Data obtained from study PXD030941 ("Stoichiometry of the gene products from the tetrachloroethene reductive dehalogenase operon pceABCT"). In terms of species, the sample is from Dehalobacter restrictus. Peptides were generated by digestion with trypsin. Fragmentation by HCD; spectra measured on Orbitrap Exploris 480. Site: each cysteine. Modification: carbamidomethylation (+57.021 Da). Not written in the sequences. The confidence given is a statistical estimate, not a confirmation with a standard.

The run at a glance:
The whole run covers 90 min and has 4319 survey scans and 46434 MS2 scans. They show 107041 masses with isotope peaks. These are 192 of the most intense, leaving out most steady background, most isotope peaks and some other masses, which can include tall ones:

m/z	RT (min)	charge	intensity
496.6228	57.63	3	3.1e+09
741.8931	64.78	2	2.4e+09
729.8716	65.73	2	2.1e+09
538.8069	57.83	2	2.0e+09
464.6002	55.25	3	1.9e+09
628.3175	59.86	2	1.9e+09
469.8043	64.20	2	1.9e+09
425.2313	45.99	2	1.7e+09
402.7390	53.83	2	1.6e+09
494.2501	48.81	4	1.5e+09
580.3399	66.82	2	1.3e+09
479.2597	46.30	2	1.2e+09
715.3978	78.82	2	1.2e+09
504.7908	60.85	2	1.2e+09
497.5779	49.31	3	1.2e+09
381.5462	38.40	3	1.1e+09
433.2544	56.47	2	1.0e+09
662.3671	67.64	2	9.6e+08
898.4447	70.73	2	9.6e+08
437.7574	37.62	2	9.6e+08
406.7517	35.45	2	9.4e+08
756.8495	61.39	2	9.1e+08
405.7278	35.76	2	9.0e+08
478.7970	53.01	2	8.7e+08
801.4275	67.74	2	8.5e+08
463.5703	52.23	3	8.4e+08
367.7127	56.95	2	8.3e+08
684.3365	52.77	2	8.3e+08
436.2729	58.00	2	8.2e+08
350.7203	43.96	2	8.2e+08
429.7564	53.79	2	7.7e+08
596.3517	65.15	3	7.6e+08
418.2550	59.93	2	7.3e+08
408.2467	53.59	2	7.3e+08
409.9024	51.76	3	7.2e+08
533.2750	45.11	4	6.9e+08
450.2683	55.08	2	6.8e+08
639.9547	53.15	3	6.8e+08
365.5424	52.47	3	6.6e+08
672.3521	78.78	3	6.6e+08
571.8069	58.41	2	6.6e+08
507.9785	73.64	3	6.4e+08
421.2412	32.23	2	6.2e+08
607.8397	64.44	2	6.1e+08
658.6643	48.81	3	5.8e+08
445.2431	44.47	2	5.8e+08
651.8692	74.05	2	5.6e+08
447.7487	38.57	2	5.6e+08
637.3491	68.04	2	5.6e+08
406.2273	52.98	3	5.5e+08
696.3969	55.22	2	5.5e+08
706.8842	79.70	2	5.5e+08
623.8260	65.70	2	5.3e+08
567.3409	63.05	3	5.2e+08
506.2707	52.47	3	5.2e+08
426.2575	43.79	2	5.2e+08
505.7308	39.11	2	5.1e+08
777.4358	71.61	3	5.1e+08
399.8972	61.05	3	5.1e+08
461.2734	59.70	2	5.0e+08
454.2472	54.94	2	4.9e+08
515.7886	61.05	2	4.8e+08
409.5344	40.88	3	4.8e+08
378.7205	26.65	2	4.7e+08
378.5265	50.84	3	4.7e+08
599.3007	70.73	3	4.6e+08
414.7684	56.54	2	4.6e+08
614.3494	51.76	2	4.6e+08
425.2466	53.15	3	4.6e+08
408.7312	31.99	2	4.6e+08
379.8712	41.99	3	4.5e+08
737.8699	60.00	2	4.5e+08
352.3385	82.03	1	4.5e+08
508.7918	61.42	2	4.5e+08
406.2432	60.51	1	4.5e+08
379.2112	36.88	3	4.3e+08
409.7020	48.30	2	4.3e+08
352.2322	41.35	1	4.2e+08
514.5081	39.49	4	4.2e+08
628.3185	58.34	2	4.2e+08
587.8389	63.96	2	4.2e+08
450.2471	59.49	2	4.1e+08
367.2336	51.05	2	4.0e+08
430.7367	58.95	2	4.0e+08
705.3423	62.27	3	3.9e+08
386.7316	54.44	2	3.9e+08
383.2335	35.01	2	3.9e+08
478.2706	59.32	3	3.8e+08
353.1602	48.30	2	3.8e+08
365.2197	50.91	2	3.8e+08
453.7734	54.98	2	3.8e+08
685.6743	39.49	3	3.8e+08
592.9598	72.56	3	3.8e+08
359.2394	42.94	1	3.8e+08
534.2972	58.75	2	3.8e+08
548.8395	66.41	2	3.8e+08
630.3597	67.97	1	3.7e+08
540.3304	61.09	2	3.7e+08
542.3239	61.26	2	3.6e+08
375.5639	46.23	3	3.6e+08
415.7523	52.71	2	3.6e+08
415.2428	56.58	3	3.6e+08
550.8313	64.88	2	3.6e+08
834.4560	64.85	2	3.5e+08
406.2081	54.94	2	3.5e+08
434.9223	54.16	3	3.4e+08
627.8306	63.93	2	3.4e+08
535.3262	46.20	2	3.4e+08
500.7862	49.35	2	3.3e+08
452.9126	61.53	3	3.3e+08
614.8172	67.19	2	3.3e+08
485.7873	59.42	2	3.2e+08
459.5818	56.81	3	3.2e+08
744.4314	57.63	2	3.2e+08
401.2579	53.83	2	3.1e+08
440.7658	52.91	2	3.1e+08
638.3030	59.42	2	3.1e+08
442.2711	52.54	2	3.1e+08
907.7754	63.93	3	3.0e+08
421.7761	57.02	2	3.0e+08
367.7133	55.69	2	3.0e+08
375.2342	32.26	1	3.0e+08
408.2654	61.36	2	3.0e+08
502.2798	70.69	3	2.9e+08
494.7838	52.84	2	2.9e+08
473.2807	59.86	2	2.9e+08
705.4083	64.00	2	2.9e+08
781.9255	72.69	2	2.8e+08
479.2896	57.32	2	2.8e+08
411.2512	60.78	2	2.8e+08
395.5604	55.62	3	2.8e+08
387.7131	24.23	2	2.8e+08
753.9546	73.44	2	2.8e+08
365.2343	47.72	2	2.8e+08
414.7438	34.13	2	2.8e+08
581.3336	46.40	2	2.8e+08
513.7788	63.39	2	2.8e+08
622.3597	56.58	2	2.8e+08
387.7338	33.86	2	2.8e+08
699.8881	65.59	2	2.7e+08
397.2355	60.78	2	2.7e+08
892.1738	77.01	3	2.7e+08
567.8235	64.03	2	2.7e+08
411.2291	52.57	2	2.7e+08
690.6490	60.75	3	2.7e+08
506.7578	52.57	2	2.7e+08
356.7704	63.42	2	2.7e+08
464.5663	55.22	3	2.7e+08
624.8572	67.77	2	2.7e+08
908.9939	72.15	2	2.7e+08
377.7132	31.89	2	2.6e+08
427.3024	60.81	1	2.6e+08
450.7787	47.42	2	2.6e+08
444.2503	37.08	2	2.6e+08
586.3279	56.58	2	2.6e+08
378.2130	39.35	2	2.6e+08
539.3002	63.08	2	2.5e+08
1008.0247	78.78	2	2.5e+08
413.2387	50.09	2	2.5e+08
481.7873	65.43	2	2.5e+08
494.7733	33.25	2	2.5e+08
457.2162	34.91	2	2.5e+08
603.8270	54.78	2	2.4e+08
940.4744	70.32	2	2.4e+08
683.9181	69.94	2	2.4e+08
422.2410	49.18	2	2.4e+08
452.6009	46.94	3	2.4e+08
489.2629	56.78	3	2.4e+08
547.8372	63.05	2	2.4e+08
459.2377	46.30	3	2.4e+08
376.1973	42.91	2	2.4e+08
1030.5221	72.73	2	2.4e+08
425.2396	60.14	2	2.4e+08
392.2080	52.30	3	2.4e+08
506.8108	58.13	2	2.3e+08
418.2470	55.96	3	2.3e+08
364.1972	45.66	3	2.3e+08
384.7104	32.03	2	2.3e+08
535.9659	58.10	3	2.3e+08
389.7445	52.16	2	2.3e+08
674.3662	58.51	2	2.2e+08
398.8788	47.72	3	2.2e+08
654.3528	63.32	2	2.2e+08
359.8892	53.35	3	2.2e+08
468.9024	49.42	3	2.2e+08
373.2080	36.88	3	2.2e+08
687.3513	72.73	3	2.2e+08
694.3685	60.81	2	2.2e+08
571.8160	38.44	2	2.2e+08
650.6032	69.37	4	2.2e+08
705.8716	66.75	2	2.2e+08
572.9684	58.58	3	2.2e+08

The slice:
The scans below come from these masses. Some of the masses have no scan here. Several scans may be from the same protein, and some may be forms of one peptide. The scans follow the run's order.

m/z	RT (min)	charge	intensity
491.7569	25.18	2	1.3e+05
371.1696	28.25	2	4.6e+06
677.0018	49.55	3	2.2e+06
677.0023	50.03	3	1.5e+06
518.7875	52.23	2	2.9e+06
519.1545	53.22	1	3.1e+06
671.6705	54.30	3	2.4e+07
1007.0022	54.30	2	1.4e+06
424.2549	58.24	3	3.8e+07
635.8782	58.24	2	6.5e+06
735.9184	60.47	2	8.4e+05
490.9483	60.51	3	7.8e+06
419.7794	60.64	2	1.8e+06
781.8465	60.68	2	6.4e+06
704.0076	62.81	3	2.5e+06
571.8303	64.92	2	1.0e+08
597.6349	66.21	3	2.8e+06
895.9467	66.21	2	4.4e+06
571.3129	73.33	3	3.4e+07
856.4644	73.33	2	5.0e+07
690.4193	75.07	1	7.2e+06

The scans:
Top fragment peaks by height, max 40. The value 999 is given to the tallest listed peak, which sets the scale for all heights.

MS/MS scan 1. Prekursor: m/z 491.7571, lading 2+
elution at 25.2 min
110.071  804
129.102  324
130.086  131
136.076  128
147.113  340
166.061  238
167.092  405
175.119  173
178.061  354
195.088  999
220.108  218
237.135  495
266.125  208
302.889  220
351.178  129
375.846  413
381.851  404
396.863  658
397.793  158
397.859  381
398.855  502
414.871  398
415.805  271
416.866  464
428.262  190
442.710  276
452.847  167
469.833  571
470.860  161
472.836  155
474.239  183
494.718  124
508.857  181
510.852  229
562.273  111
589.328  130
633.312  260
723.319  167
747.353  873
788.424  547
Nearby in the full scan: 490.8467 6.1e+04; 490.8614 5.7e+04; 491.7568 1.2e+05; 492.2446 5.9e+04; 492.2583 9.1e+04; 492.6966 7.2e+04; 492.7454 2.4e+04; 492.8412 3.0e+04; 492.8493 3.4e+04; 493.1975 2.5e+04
Best hit: GHAQSQNLK
How sure: almost certain
Source protein: Ketol-acid reductoisomerase (NADP(+)) (ilvC, A0A857DHG1)
Labelled peaks: b2 = 195.088; imm(H) = 110.071; y7 = 788.424; a2 = 167.092; y1 = 147.113; y1-H2O = 129.102; b3 = 266.125; b7 = 723.319; y1-NH3 = 130.086; y5 = 589.328

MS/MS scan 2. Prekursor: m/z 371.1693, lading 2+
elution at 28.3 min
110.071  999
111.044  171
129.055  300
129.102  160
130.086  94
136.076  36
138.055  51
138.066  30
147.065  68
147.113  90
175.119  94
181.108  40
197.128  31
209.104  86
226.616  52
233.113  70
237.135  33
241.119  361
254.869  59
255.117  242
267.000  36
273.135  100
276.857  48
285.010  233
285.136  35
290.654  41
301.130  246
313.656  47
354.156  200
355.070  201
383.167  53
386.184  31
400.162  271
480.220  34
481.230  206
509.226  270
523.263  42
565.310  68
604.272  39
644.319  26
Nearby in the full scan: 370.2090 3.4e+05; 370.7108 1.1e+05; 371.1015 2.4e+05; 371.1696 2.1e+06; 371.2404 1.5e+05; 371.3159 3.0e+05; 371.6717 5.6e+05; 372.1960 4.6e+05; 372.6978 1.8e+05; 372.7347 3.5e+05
Best hit: unknown

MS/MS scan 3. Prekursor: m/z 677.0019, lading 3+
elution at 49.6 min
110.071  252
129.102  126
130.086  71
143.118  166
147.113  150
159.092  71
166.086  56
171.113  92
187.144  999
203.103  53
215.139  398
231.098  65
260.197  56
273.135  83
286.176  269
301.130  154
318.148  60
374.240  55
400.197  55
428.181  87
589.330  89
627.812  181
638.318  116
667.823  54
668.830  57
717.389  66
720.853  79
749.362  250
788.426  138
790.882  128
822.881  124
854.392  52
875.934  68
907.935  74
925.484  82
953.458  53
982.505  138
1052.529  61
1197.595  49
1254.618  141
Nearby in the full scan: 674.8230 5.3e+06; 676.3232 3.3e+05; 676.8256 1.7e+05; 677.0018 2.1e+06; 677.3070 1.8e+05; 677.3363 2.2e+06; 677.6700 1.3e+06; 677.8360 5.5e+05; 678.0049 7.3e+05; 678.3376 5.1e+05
Relative to scan 1, the neutral mass is about 1046.48 Da heavier. Shared peaks include scan 1's y1, y5 and y7.
Best hit: TIAVM[Oxidation]GWGSQGHAQSQNLK
How sure: almost certain
Source protein: Ketol-acid reductoisomerase (NADP(+)) (ilvC, A0A857DHG1)
Labelled peaks: a2 = 187.144; b2 = 215.139; b3 = 286.176; imm(H) = 110.071; y14(2+) = 749.362; y12(2+) = 627.812; internal AV-CO = 143.118; internal GWG = 301.130; y1 = 147.113; y12 = 1254.618; y7 = 788.426; y9 = 982.505; y15-CH4SO(2+) = 790.882; y1-H2O = 129.102; y15(2+) = 822.881; internal AV = 171.113; y5 = 589.330; y8 = 925.484; y13(2+) = 720.853; y17(2+) = 907.935; y1-NH3 = 130.086; imm(W) = 159.092; y17-CH4SO(2+) = 875.934; y6 = 717.389; internal AVM[Oxidation] = 318.148; y2 = 260.197; y3 = 374.240; y11 = 1197.595

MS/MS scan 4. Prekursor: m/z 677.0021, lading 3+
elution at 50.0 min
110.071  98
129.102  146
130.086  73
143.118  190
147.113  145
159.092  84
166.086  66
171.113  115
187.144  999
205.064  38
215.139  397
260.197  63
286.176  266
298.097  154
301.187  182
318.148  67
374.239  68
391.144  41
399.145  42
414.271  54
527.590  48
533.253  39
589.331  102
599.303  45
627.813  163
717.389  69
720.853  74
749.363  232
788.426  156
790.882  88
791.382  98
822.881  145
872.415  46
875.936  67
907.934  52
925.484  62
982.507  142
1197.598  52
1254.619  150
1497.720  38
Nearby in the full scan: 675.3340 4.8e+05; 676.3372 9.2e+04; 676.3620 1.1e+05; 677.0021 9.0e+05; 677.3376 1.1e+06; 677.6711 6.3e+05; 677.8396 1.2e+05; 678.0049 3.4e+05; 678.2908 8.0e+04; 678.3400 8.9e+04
The same precursor as scan 3 and at about the same time. Recurring here: scan 3's y9, y11, y12, y12(2+), y13(2+), y14(2+), y15(2+) and y17(2+).
Best hit: TIAVM[Oxidation]GWGSQGHAQSQNLK
How sure: almost certain
Source protein: Ketol-acid reductoisomerase (NADP(+)) (ilvC, A0A857DHG1)
Labelled peaks: a2 = 187.144; b2 = 215.139; b3 = 286.176; y14(2+) = 749.363; internal AV-CO = 143.118; y12(2+) = 627.813; y7 = 788.426; y12 = 1254.619; y1-H2O = 129.102; y15(2+) = 822.881; y1 = 147.113; y9 = 982.507; internal AV = 171.113; y5 = 589.331; y15-CH4SO(2+) isotope = 791.382; imm(H) = 110.071; y15-CH4SO(2+) = 790.882; imm(W) = 159.092; y13(2+) = 720.853; y1-NH3 = 130.086; y6 = 717.389; y3 = 374.239; y17-CH4SO(2+) = 875.936; internal AVM[Oxidation] = 318.148; y2 = 260.197; y8 = 925.484; y11 = 1197.598; y17(2+) = 907.934; y16(2+) = 872.415; y11(2+) = 599.303; internal M[Oxidation]GW = 391.144; internal M[Oxidation]G = 205.064; y14 = 1497.720

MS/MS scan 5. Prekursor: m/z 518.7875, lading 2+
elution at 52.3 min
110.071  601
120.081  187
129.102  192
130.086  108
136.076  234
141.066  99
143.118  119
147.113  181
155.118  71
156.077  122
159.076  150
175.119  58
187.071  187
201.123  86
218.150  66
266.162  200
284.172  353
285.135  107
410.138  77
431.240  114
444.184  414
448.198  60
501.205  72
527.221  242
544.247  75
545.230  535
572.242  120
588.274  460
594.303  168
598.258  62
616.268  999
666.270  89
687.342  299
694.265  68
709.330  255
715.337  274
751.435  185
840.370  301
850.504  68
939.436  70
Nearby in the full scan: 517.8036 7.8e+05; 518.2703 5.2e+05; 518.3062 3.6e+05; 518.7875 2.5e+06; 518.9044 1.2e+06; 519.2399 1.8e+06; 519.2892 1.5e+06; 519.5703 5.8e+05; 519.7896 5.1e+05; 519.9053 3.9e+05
Best hit: GEVGSIYLAK
How sure: highly likely
Source protein: 50S ribosomal protein L7Ae-like protein (GQ588_02725, A0A857DG71)
Labelled peaks: imm(Y) = 136.076; y1-H2O = 129.102; b2 = 187.071; y7 = 751.435; y1 = 147.113; a2 = 159.076; y1-NH3 = 130.086; y2-NH3 = 201.123; y8 = 850.504; y2 = 218.150
Probable second peptide in the scan: RDGDTAVMDYFHK [z=3] - y2 = 284.172; y3 = 431.240; b4 = 444.184; b5 = 545.230; y4 = 594.303; b6 = 616.268; y5 = 709.330; b7 = 715.337; y6 = 840.370; y7 = 939.436

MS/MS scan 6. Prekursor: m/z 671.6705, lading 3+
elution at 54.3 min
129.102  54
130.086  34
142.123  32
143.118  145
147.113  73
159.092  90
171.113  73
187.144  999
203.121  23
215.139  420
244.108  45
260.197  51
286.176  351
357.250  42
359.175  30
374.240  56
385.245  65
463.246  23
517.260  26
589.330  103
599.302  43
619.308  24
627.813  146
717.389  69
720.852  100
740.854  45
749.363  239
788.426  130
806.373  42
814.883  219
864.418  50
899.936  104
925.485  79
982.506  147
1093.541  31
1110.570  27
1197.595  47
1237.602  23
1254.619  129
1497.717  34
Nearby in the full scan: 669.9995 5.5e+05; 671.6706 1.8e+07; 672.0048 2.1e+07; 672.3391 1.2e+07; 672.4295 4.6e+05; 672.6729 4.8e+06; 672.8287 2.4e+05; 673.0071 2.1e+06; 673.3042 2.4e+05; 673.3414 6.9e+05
Against scan 3, this peptide measures about 15.99 Da lighter. Shared peaks include that scan's y7, y8, y9, y11, y12, y12(2+), y13(2+) and y14(2+). Moved by the same mass, divided by the ion's charge: that scan's y15(2+) to 814.883, y17(2+) to 899.936.
Best hit: TIAVMGWGSQGHAQSQNLK
How sure: almost certain
Source protein: Ketol-acid reductoisomerase (NADP(+)) (ilvC, A0A857DHG1)
Labelled peaks: a2 = 187.144; b2 = 215.139; b3 = 286.176; y14(2+) = 749.363; y15(2+) = 814.883; y9 = 982.506; y12(2+) = 627.813; internal AV-CO = 143.118; y7 = 788.426; y12 = 1254.619; y17(2+) = 899.936; y5 = 589.330; y13(2+) = 720.852; imm(W) = 159.092; y8 = 925.485; y1 = 147.113; internal AV = 171.113; y6 = 717.389; b4 = 385.245; y3 = 374.240; y1-H2O = 129.102; y2 = 260.197; y16(2+) = 864.418; y11 = 1197.595; internal GW = 244.108; y14-NH3(2+) = 740.854; y11(2+) = 599.302; y15-NH3(2+) = 806.373; a4 = 357.250; y1-NH3 = 130.086; y14 = 1497.717; y10-NH3 = 1093.541; internal AVMG = 359.175; y10 = 1110.570; y12-NH3 = 1237.602; y8(2+) = 463.246

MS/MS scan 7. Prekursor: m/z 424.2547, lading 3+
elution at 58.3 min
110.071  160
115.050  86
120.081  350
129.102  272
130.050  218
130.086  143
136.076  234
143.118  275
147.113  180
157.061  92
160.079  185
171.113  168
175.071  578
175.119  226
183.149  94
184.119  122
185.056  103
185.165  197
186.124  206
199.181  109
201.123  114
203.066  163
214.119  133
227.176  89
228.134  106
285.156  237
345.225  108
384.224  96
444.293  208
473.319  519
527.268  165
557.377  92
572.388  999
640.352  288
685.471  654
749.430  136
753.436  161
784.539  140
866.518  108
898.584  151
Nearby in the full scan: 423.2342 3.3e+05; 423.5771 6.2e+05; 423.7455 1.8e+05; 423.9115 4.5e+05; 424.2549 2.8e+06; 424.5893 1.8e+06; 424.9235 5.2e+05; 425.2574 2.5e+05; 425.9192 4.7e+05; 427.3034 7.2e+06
Best hit: DSGLNVIVGLRK
How sure: almost certain
Source protein: Ketol-acid reductoisomerase (NADP(+)) (ilvC, A0A857DHG1)
Labelled peaks: y5 = 572.388; y6 = 685.471; a2 = 175.071; y4 = 473.319; internal GL-CO = 143.118; y1-H2O = 129.102; internal GLN = 285.156; internal NV-CO = 186.124; y1 = 147.113; internal GL = 171.113; b2 = 203.066; y8 = 898.584; y1-NH3 = 130.086; y7 = 784.539; internal NV = 214.119; internal LN = 228.134; b2-H2O = 185.056; internal GLNV = 384.224
Probable second peptide in the scan: MTGILILAHGSR [z=3] - y1 = 175.119; y5 = 527.268; y6 = 640.352; y7 = 753.436; y8 = 866.518

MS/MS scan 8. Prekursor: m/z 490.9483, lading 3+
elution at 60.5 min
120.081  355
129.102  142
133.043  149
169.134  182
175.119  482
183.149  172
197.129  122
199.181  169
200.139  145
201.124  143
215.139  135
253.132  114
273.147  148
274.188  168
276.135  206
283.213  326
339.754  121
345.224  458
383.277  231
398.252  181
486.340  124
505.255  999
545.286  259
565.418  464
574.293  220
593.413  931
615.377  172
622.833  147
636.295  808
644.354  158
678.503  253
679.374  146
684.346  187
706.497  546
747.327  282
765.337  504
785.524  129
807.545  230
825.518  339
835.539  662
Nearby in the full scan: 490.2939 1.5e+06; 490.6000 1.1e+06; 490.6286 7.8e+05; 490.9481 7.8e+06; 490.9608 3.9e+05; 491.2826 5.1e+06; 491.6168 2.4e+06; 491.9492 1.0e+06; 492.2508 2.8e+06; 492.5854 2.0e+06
Best hit: LLRPILEMCAVR
How sure: almost certain
Source protein: 50S ribosomal protein L7Ae-like protein (GQ588_02725, A0A857DG71)
Labelled peaks: y4 = 505.255; b5 = 593.413; y5 = 636.295; b7 = 835.539; b6 = 706.497; y6 = 765.337; y1 = 175.119; a5 = 565.418; y3 = 345.224; y6-H2O = 747.327; a6 = 678.503; b3 = 383.277; a7 = 807.545; a2 = 199.181; y2 = 274.188; imm(C(cam)) = 133.043; y10(2+) = 622.833; y11(2+) = 679.374; y4(2+) = 253.132

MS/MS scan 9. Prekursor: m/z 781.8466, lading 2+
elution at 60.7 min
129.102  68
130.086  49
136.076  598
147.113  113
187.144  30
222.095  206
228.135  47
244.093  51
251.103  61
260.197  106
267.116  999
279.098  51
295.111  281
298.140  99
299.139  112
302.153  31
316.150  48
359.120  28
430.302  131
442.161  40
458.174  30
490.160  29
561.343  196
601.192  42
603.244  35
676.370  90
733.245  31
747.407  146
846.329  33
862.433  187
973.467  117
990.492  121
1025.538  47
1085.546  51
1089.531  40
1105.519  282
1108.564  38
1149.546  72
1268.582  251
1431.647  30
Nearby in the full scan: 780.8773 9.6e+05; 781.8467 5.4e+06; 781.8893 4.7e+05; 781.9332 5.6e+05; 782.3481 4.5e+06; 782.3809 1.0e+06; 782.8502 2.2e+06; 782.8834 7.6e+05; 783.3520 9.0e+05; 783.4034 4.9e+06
Best hit: MYYDQDADMGLLK
How sure: almost certain
Source protein: Ketol-acid reductoisomerase (NADP(+)) (ilvC, A0A857DHG1)
Labelled peaks: a2 = 267.116; imm(Y) = 136.076; y10 = 1105.519; b2 = 295.111; y11 = 1268.582; y5 = 561.343; y8 = 862.433; y7 = 747.407; y4 = 430.302; y9 = 990.492; y9-NH3 = 973.467; y1 = 147.113; y2 = 260.197; y6 = 676.370; y1-H2O = 129.102; internal YD-CO = 251.103; internal YD = 279.098; internal DQ = 244.093; y1-NH3 = 130.086; internal YYD = 442.161; internal MGL = 302.153; y12 = 1431.647; b3 = 458.174; internal DQD = 359.120

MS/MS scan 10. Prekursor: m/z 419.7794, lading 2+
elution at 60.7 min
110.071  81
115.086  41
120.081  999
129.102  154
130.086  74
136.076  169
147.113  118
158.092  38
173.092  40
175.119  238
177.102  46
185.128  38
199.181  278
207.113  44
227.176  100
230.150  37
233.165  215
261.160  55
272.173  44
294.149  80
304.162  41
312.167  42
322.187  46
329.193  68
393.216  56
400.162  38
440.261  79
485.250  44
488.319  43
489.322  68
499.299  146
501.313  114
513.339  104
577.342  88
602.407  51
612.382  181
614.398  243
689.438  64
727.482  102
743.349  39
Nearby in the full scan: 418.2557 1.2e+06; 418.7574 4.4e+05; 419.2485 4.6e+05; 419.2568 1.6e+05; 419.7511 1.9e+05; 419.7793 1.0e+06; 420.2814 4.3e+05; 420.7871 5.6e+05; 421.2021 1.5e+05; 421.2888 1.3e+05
Best hit: LLIGIPGR
How sure: more likely than not
Source protein: Endonuclease MutS2 (mutS2, A0A857DFU7), if the peptide is right
Labelled peaks: a2 = 199.181; y1 = 175.119; y6 = 612.382; y5 = 499.299; b2 = 227.176; y3 = 329.193; y3-NH3 = 312.167; y1-NH3 = 158.092

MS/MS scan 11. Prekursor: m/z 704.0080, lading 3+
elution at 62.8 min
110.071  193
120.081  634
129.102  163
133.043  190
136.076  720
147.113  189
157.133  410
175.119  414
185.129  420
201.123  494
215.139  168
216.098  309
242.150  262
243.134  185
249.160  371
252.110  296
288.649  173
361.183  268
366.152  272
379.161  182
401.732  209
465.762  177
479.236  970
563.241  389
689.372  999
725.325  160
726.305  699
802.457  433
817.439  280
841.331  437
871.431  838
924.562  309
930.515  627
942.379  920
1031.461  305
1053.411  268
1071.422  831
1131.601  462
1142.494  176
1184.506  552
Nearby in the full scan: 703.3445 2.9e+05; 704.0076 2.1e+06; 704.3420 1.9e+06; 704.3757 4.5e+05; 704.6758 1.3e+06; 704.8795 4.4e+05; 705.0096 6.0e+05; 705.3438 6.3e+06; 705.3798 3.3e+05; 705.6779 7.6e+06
Best hit: IAFSQYLQQCPFDEHVK
How sure: highly likely
Source protein: Albumin (ALB, P02769, Bos taurus), a common contaminant
Labelled peaks: y7 = 871.431; imm(Y) = 136.076; imm(F) = 120.081; b2 = 185.129; a2 = 157.133; y8 = 1031.461; imm(H) = 110.071; imm(C(cam)) = 133.043; y1 = 147.113; internal SQY = 379.161; y9-NH3 = 1142.494; y1-H2O = 129.102; internal PFDEHV = 725.325

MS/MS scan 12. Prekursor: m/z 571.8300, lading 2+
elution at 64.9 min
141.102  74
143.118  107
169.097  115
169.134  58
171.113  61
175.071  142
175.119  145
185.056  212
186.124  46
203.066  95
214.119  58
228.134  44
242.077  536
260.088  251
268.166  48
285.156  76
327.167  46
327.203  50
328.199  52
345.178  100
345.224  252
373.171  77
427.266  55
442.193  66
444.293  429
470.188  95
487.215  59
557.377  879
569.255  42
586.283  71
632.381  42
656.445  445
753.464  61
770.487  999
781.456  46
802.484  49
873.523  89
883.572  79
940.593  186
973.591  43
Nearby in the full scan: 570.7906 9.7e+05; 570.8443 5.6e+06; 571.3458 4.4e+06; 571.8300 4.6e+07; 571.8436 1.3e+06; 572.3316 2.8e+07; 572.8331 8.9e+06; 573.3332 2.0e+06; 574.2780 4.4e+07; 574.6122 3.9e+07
Against scan 7, this peptide measures about 128.10 Da lighter. Shared peaks include scan 7's b2. Moved by the same mass: that scan's y4 to 345.224 (y3 here), y5 to 444.293 (y4 here), y6 to 557.377 (y5 here), y7 to 656.445 (y6 here), y8 to 770.487 (y7 here).
Best hit: DSGLNVIVGLR
How sure: almost certain
Source protein: Ketol-acid reductoisomerase (NADP(+)) (ilvC, A0A857DHG1)
Labelled peaks: y7 = 770.487; y5 = 557.377; b3-H2O = 242.077; y6 = 656.445; y4 = 444.293; y3 = 345.224; b3 = 260.088; b2-H2O = 185.056; y9 = 940.593; y1 = 175.119; a2 = 175.071; internal GL-CO = 143.118; a4 = 345.178; b5-NH3 = 470.188; b2 = 203.066; y8 = 883.572; b4 = 373.171; internal GLN = 285.156; b6 = 586.283; y7-NH3 = 753.464; internal GL = 171.113; b5 = 487.215; internal NV = 214.119; y4-NH3 = 427.266; y3-NH3 = 328.199; internal LNV = 327.203; internal NV-CO = 186.124; internal LN = 228.134; b6-NH3 = 569.255

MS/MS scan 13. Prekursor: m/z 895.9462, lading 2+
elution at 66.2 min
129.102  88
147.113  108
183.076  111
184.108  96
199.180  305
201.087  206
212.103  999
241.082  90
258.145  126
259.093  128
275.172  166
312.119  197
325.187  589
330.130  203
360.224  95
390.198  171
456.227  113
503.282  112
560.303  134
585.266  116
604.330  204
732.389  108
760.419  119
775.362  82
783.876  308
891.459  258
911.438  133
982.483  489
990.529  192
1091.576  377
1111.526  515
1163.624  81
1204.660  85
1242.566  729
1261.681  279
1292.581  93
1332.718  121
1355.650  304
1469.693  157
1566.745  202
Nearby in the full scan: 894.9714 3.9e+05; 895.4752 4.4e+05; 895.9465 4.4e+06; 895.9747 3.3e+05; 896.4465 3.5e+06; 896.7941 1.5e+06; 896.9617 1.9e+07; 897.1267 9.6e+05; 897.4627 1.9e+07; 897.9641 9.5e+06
Best hit: EAEEAGLTVMTVAEAAAK
How sure: almost certain
Source protein: Ketol-acid reductoisomerase (NADP(+)) (ilvC, A0A857DHG1)
Labelled peaks: y11 = 1091.576; y13 = 1261.681; y9 = 891.459; b2 = 201.087; b3 = 330.130; b3-H2O = 312.119; y10 = 990.529; y6 = 560.303; y14 = 1332.718; y8 = 760.419; b2-H2O = 183.076; y1 = 147.113; y4 = 360.224; y1-H2O = 129.102; y12 = 1204.660

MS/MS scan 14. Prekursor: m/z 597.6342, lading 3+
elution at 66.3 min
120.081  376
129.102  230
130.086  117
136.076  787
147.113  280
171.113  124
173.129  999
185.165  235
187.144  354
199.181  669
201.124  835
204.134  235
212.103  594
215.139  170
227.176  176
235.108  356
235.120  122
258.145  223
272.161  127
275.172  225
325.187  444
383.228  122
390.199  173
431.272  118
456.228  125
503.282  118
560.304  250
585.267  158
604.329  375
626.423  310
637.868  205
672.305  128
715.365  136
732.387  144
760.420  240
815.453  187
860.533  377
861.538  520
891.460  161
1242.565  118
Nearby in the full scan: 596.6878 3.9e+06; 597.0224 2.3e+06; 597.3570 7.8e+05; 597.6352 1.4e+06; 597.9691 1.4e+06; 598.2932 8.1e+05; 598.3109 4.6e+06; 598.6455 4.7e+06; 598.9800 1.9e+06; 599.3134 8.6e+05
Same neutral mass as scan 13, at another charge and at about the same time. The peaks in common include scan 13's y1, y6, y8 and y9.
Best hit: EAEEAGLTVMTVAEAAAK
How sure: about even
Source protein: Ketol-acid reductoisomerase (NADP(+)) (ilvC, A0A857DHG1), if the peptide is right
Labelled peaks: y2-NH3 = 201.124; y1 = 147.113; y6 = 560.304; y8 = 760.420; y1-H2O = 129.102; y9 = 891.460; y3-NH3 = 272.161; y1-NH3 = 130.086
Probable second peptide in the scan: LIPNIMESYQTLDQK [z=3] - b2 = 227.176; y2 = 275.172; y3 = 390.199; y4 = 503.282; y5 = 604.329; y6 = 732.387; y10 = 1242.565

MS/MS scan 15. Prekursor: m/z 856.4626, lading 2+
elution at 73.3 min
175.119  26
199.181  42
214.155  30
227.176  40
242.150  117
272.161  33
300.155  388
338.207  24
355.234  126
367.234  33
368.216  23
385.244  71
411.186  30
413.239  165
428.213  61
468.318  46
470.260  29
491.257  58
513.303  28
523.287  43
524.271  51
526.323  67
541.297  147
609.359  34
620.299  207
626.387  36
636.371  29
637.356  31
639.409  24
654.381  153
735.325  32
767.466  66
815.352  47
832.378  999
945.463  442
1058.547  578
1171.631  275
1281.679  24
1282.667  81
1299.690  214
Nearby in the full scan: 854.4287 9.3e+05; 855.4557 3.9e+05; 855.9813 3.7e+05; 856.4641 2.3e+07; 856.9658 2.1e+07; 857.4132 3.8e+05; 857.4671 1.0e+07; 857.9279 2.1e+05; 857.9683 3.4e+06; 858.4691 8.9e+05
Best hit: ADLIQILLPDETQSR
How sure: almost certain
Source protein: Ketol-acid reductoisomerase (NADP(+)) (ilvC, A0A857DHG1)
Labelled peaks: y7 = 832.378; y9 = 1058.547; y8 = 945.463; b3 = 300.155; y10 = 1171.631; y11 = 1299.690; y5 = 620.299; b4 = 413.239; b6 = 654.381; b5 = 541.297; internal LIQ = 355.234; internal IQ = 242.150; y11-NH3 = 1282.667; a4 = 385.244; b7 = 767.466; y4 = 491.257; b5-NH3 = 524.271; y7-NH3 = 815.352; internal LIQI = 468.318; b5-H2O = 523.287; internal LI-CO = 199.181; internal LI = 227.176; a6 = 626.387; a3 = 272.161; y6 = 735.325; b6-NH3 = 637.356; internal IQ-CO = 214.155; internal DLIQ = 470.260; b6-H2O = 636.371; a5 = 513.303; y1 = 175.119; y11-H2O = 1281.679

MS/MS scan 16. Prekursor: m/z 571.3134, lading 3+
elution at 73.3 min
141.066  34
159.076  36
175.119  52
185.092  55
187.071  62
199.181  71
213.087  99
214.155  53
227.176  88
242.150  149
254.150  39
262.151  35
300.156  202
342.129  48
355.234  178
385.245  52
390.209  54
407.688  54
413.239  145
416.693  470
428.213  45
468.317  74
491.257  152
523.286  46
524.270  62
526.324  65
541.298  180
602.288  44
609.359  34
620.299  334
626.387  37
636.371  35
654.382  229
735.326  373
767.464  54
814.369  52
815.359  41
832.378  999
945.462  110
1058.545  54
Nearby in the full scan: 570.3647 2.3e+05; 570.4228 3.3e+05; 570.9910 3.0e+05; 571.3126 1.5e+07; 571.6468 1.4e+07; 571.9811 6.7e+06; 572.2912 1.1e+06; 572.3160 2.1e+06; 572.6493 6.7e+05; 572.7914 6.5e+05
The same neutral mass as scan 15, at another charge and at about the same time. The peaks in common include scan 15's b7, y1, y4, y5, y6, y7, y8 and y9.
Best hit: ADLIQILLPDETQSR
How sure: almost certain
Source protein: Ketol-acid reductoisomerase (NADP(+)) (ilvC, A0A857DHG1)
Labelled peaks: y7 = 832.378; y7(2+) = 416.693; y6 = 735.326; y5 = 620.299; b6 = 654.382; b3 = 300.156; b5 = 541.298; internal LIQ = 355.234; y4 = 491.257; internal IQ = 242.150; b4 = 413.239; y8 = 945.462; internal PD = 213.087; internal LI = 227.176; internal LIQI = 468.317; internal LI-CO = 199.181; b5-NH3 = 524.270; b2 = 187.071; internal PD-CO = 185.092; b7 = 767.464; y3 = 390.209; y9 = 1058.545; y7-H2O(2+) = 407.688; internal IQ-CO = 214.155; y1 = 175.119; a4 = 385.245; y7-H2O = 814.369; internal PDE = 342.129; b5-H2O = 523.286; y5-H2O = 602.288; y7-NH3 = 815.359; a6 = 626.387; a2 = 159.076; y2 = 262.151; b6-H2O = 636.371

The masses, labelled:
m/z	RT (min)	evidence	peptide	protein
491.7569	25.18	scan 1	GHAQSQNLK	ilvC
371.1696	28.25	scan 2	unlabelled	-
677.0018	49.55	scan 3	TIAVM[Oxidation]GWGSQGHAQSQNLK	ilvC
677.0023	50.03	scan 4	TIAVM[Oxidation]GWGSQGHAQSQNLK	ilvC
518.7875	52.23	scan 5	GEVGSIYLAK	50S ribosomal protein L7Ae-like protein (A0A857DG71)
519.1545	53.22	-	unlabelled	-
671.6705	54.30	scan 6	TIAVMGWGSQGHAQSQNLK	ilvC
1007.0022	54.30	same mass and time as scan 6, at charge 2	TIAVMGWGSQGHAQSQNLK	ilvC
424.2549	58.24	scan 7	DSGLNVIVGLRK	ilvC
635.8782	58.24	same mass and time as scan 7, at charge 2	DSGLNVIVGLRK	ilvC
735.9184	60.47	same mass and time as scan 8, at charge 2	LLRPILEMCAVR	50S ribosomal protein L7Ae-like protein (A0A857DG71)
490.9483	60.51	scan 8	LLRPILEMCAVR	50S ribosomal protein L7Ae-like protein (A0A857DG71)
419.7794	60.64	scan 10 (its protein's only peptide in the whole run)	LLIGIPGR (uncertain)	mutS2, if the peptide is right (rests on one peptide)
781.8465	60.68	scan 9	MYYDQDADMGLLK	ilvC
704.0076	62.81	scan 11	IAFSQYLQQCPFDEHVK	ALB of Bos taurus, a contaminant
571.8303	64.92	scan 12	DSGLNVIVGLR	ilvC
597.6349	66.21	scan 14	EAEEAGLTVMTVAEAAAK (uncertain)	ilvC, if the peptide is right
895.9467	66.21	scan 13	EAEEAGLTVMTVAEAAAK	ilvC
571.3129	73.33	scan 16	ADLIQILLPDETQSR	ilvC
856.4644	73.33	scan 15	ADLIQILLPDETQSR	ilvC
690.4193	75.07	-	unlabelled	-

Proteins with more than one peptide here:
- Scans 1, 3, 4, 6, 7, 9, 12, 13, 15 and 16: 7 peptides of Ketol-acid reductoisomerase (NADP(+)) (ilvC, A0A857DHG1). These scans cover residues 4-16, 19-49 and 56-88 of its 331 residues. Scan 14 may belong here too.
- Scans 5 and 8: 2 peptides of 50S ribosomal protein L7Ae-like protein (GQ588_02725, A0A857DG71). These scans cover residues 26-35 and 41-52 of its 83 residues.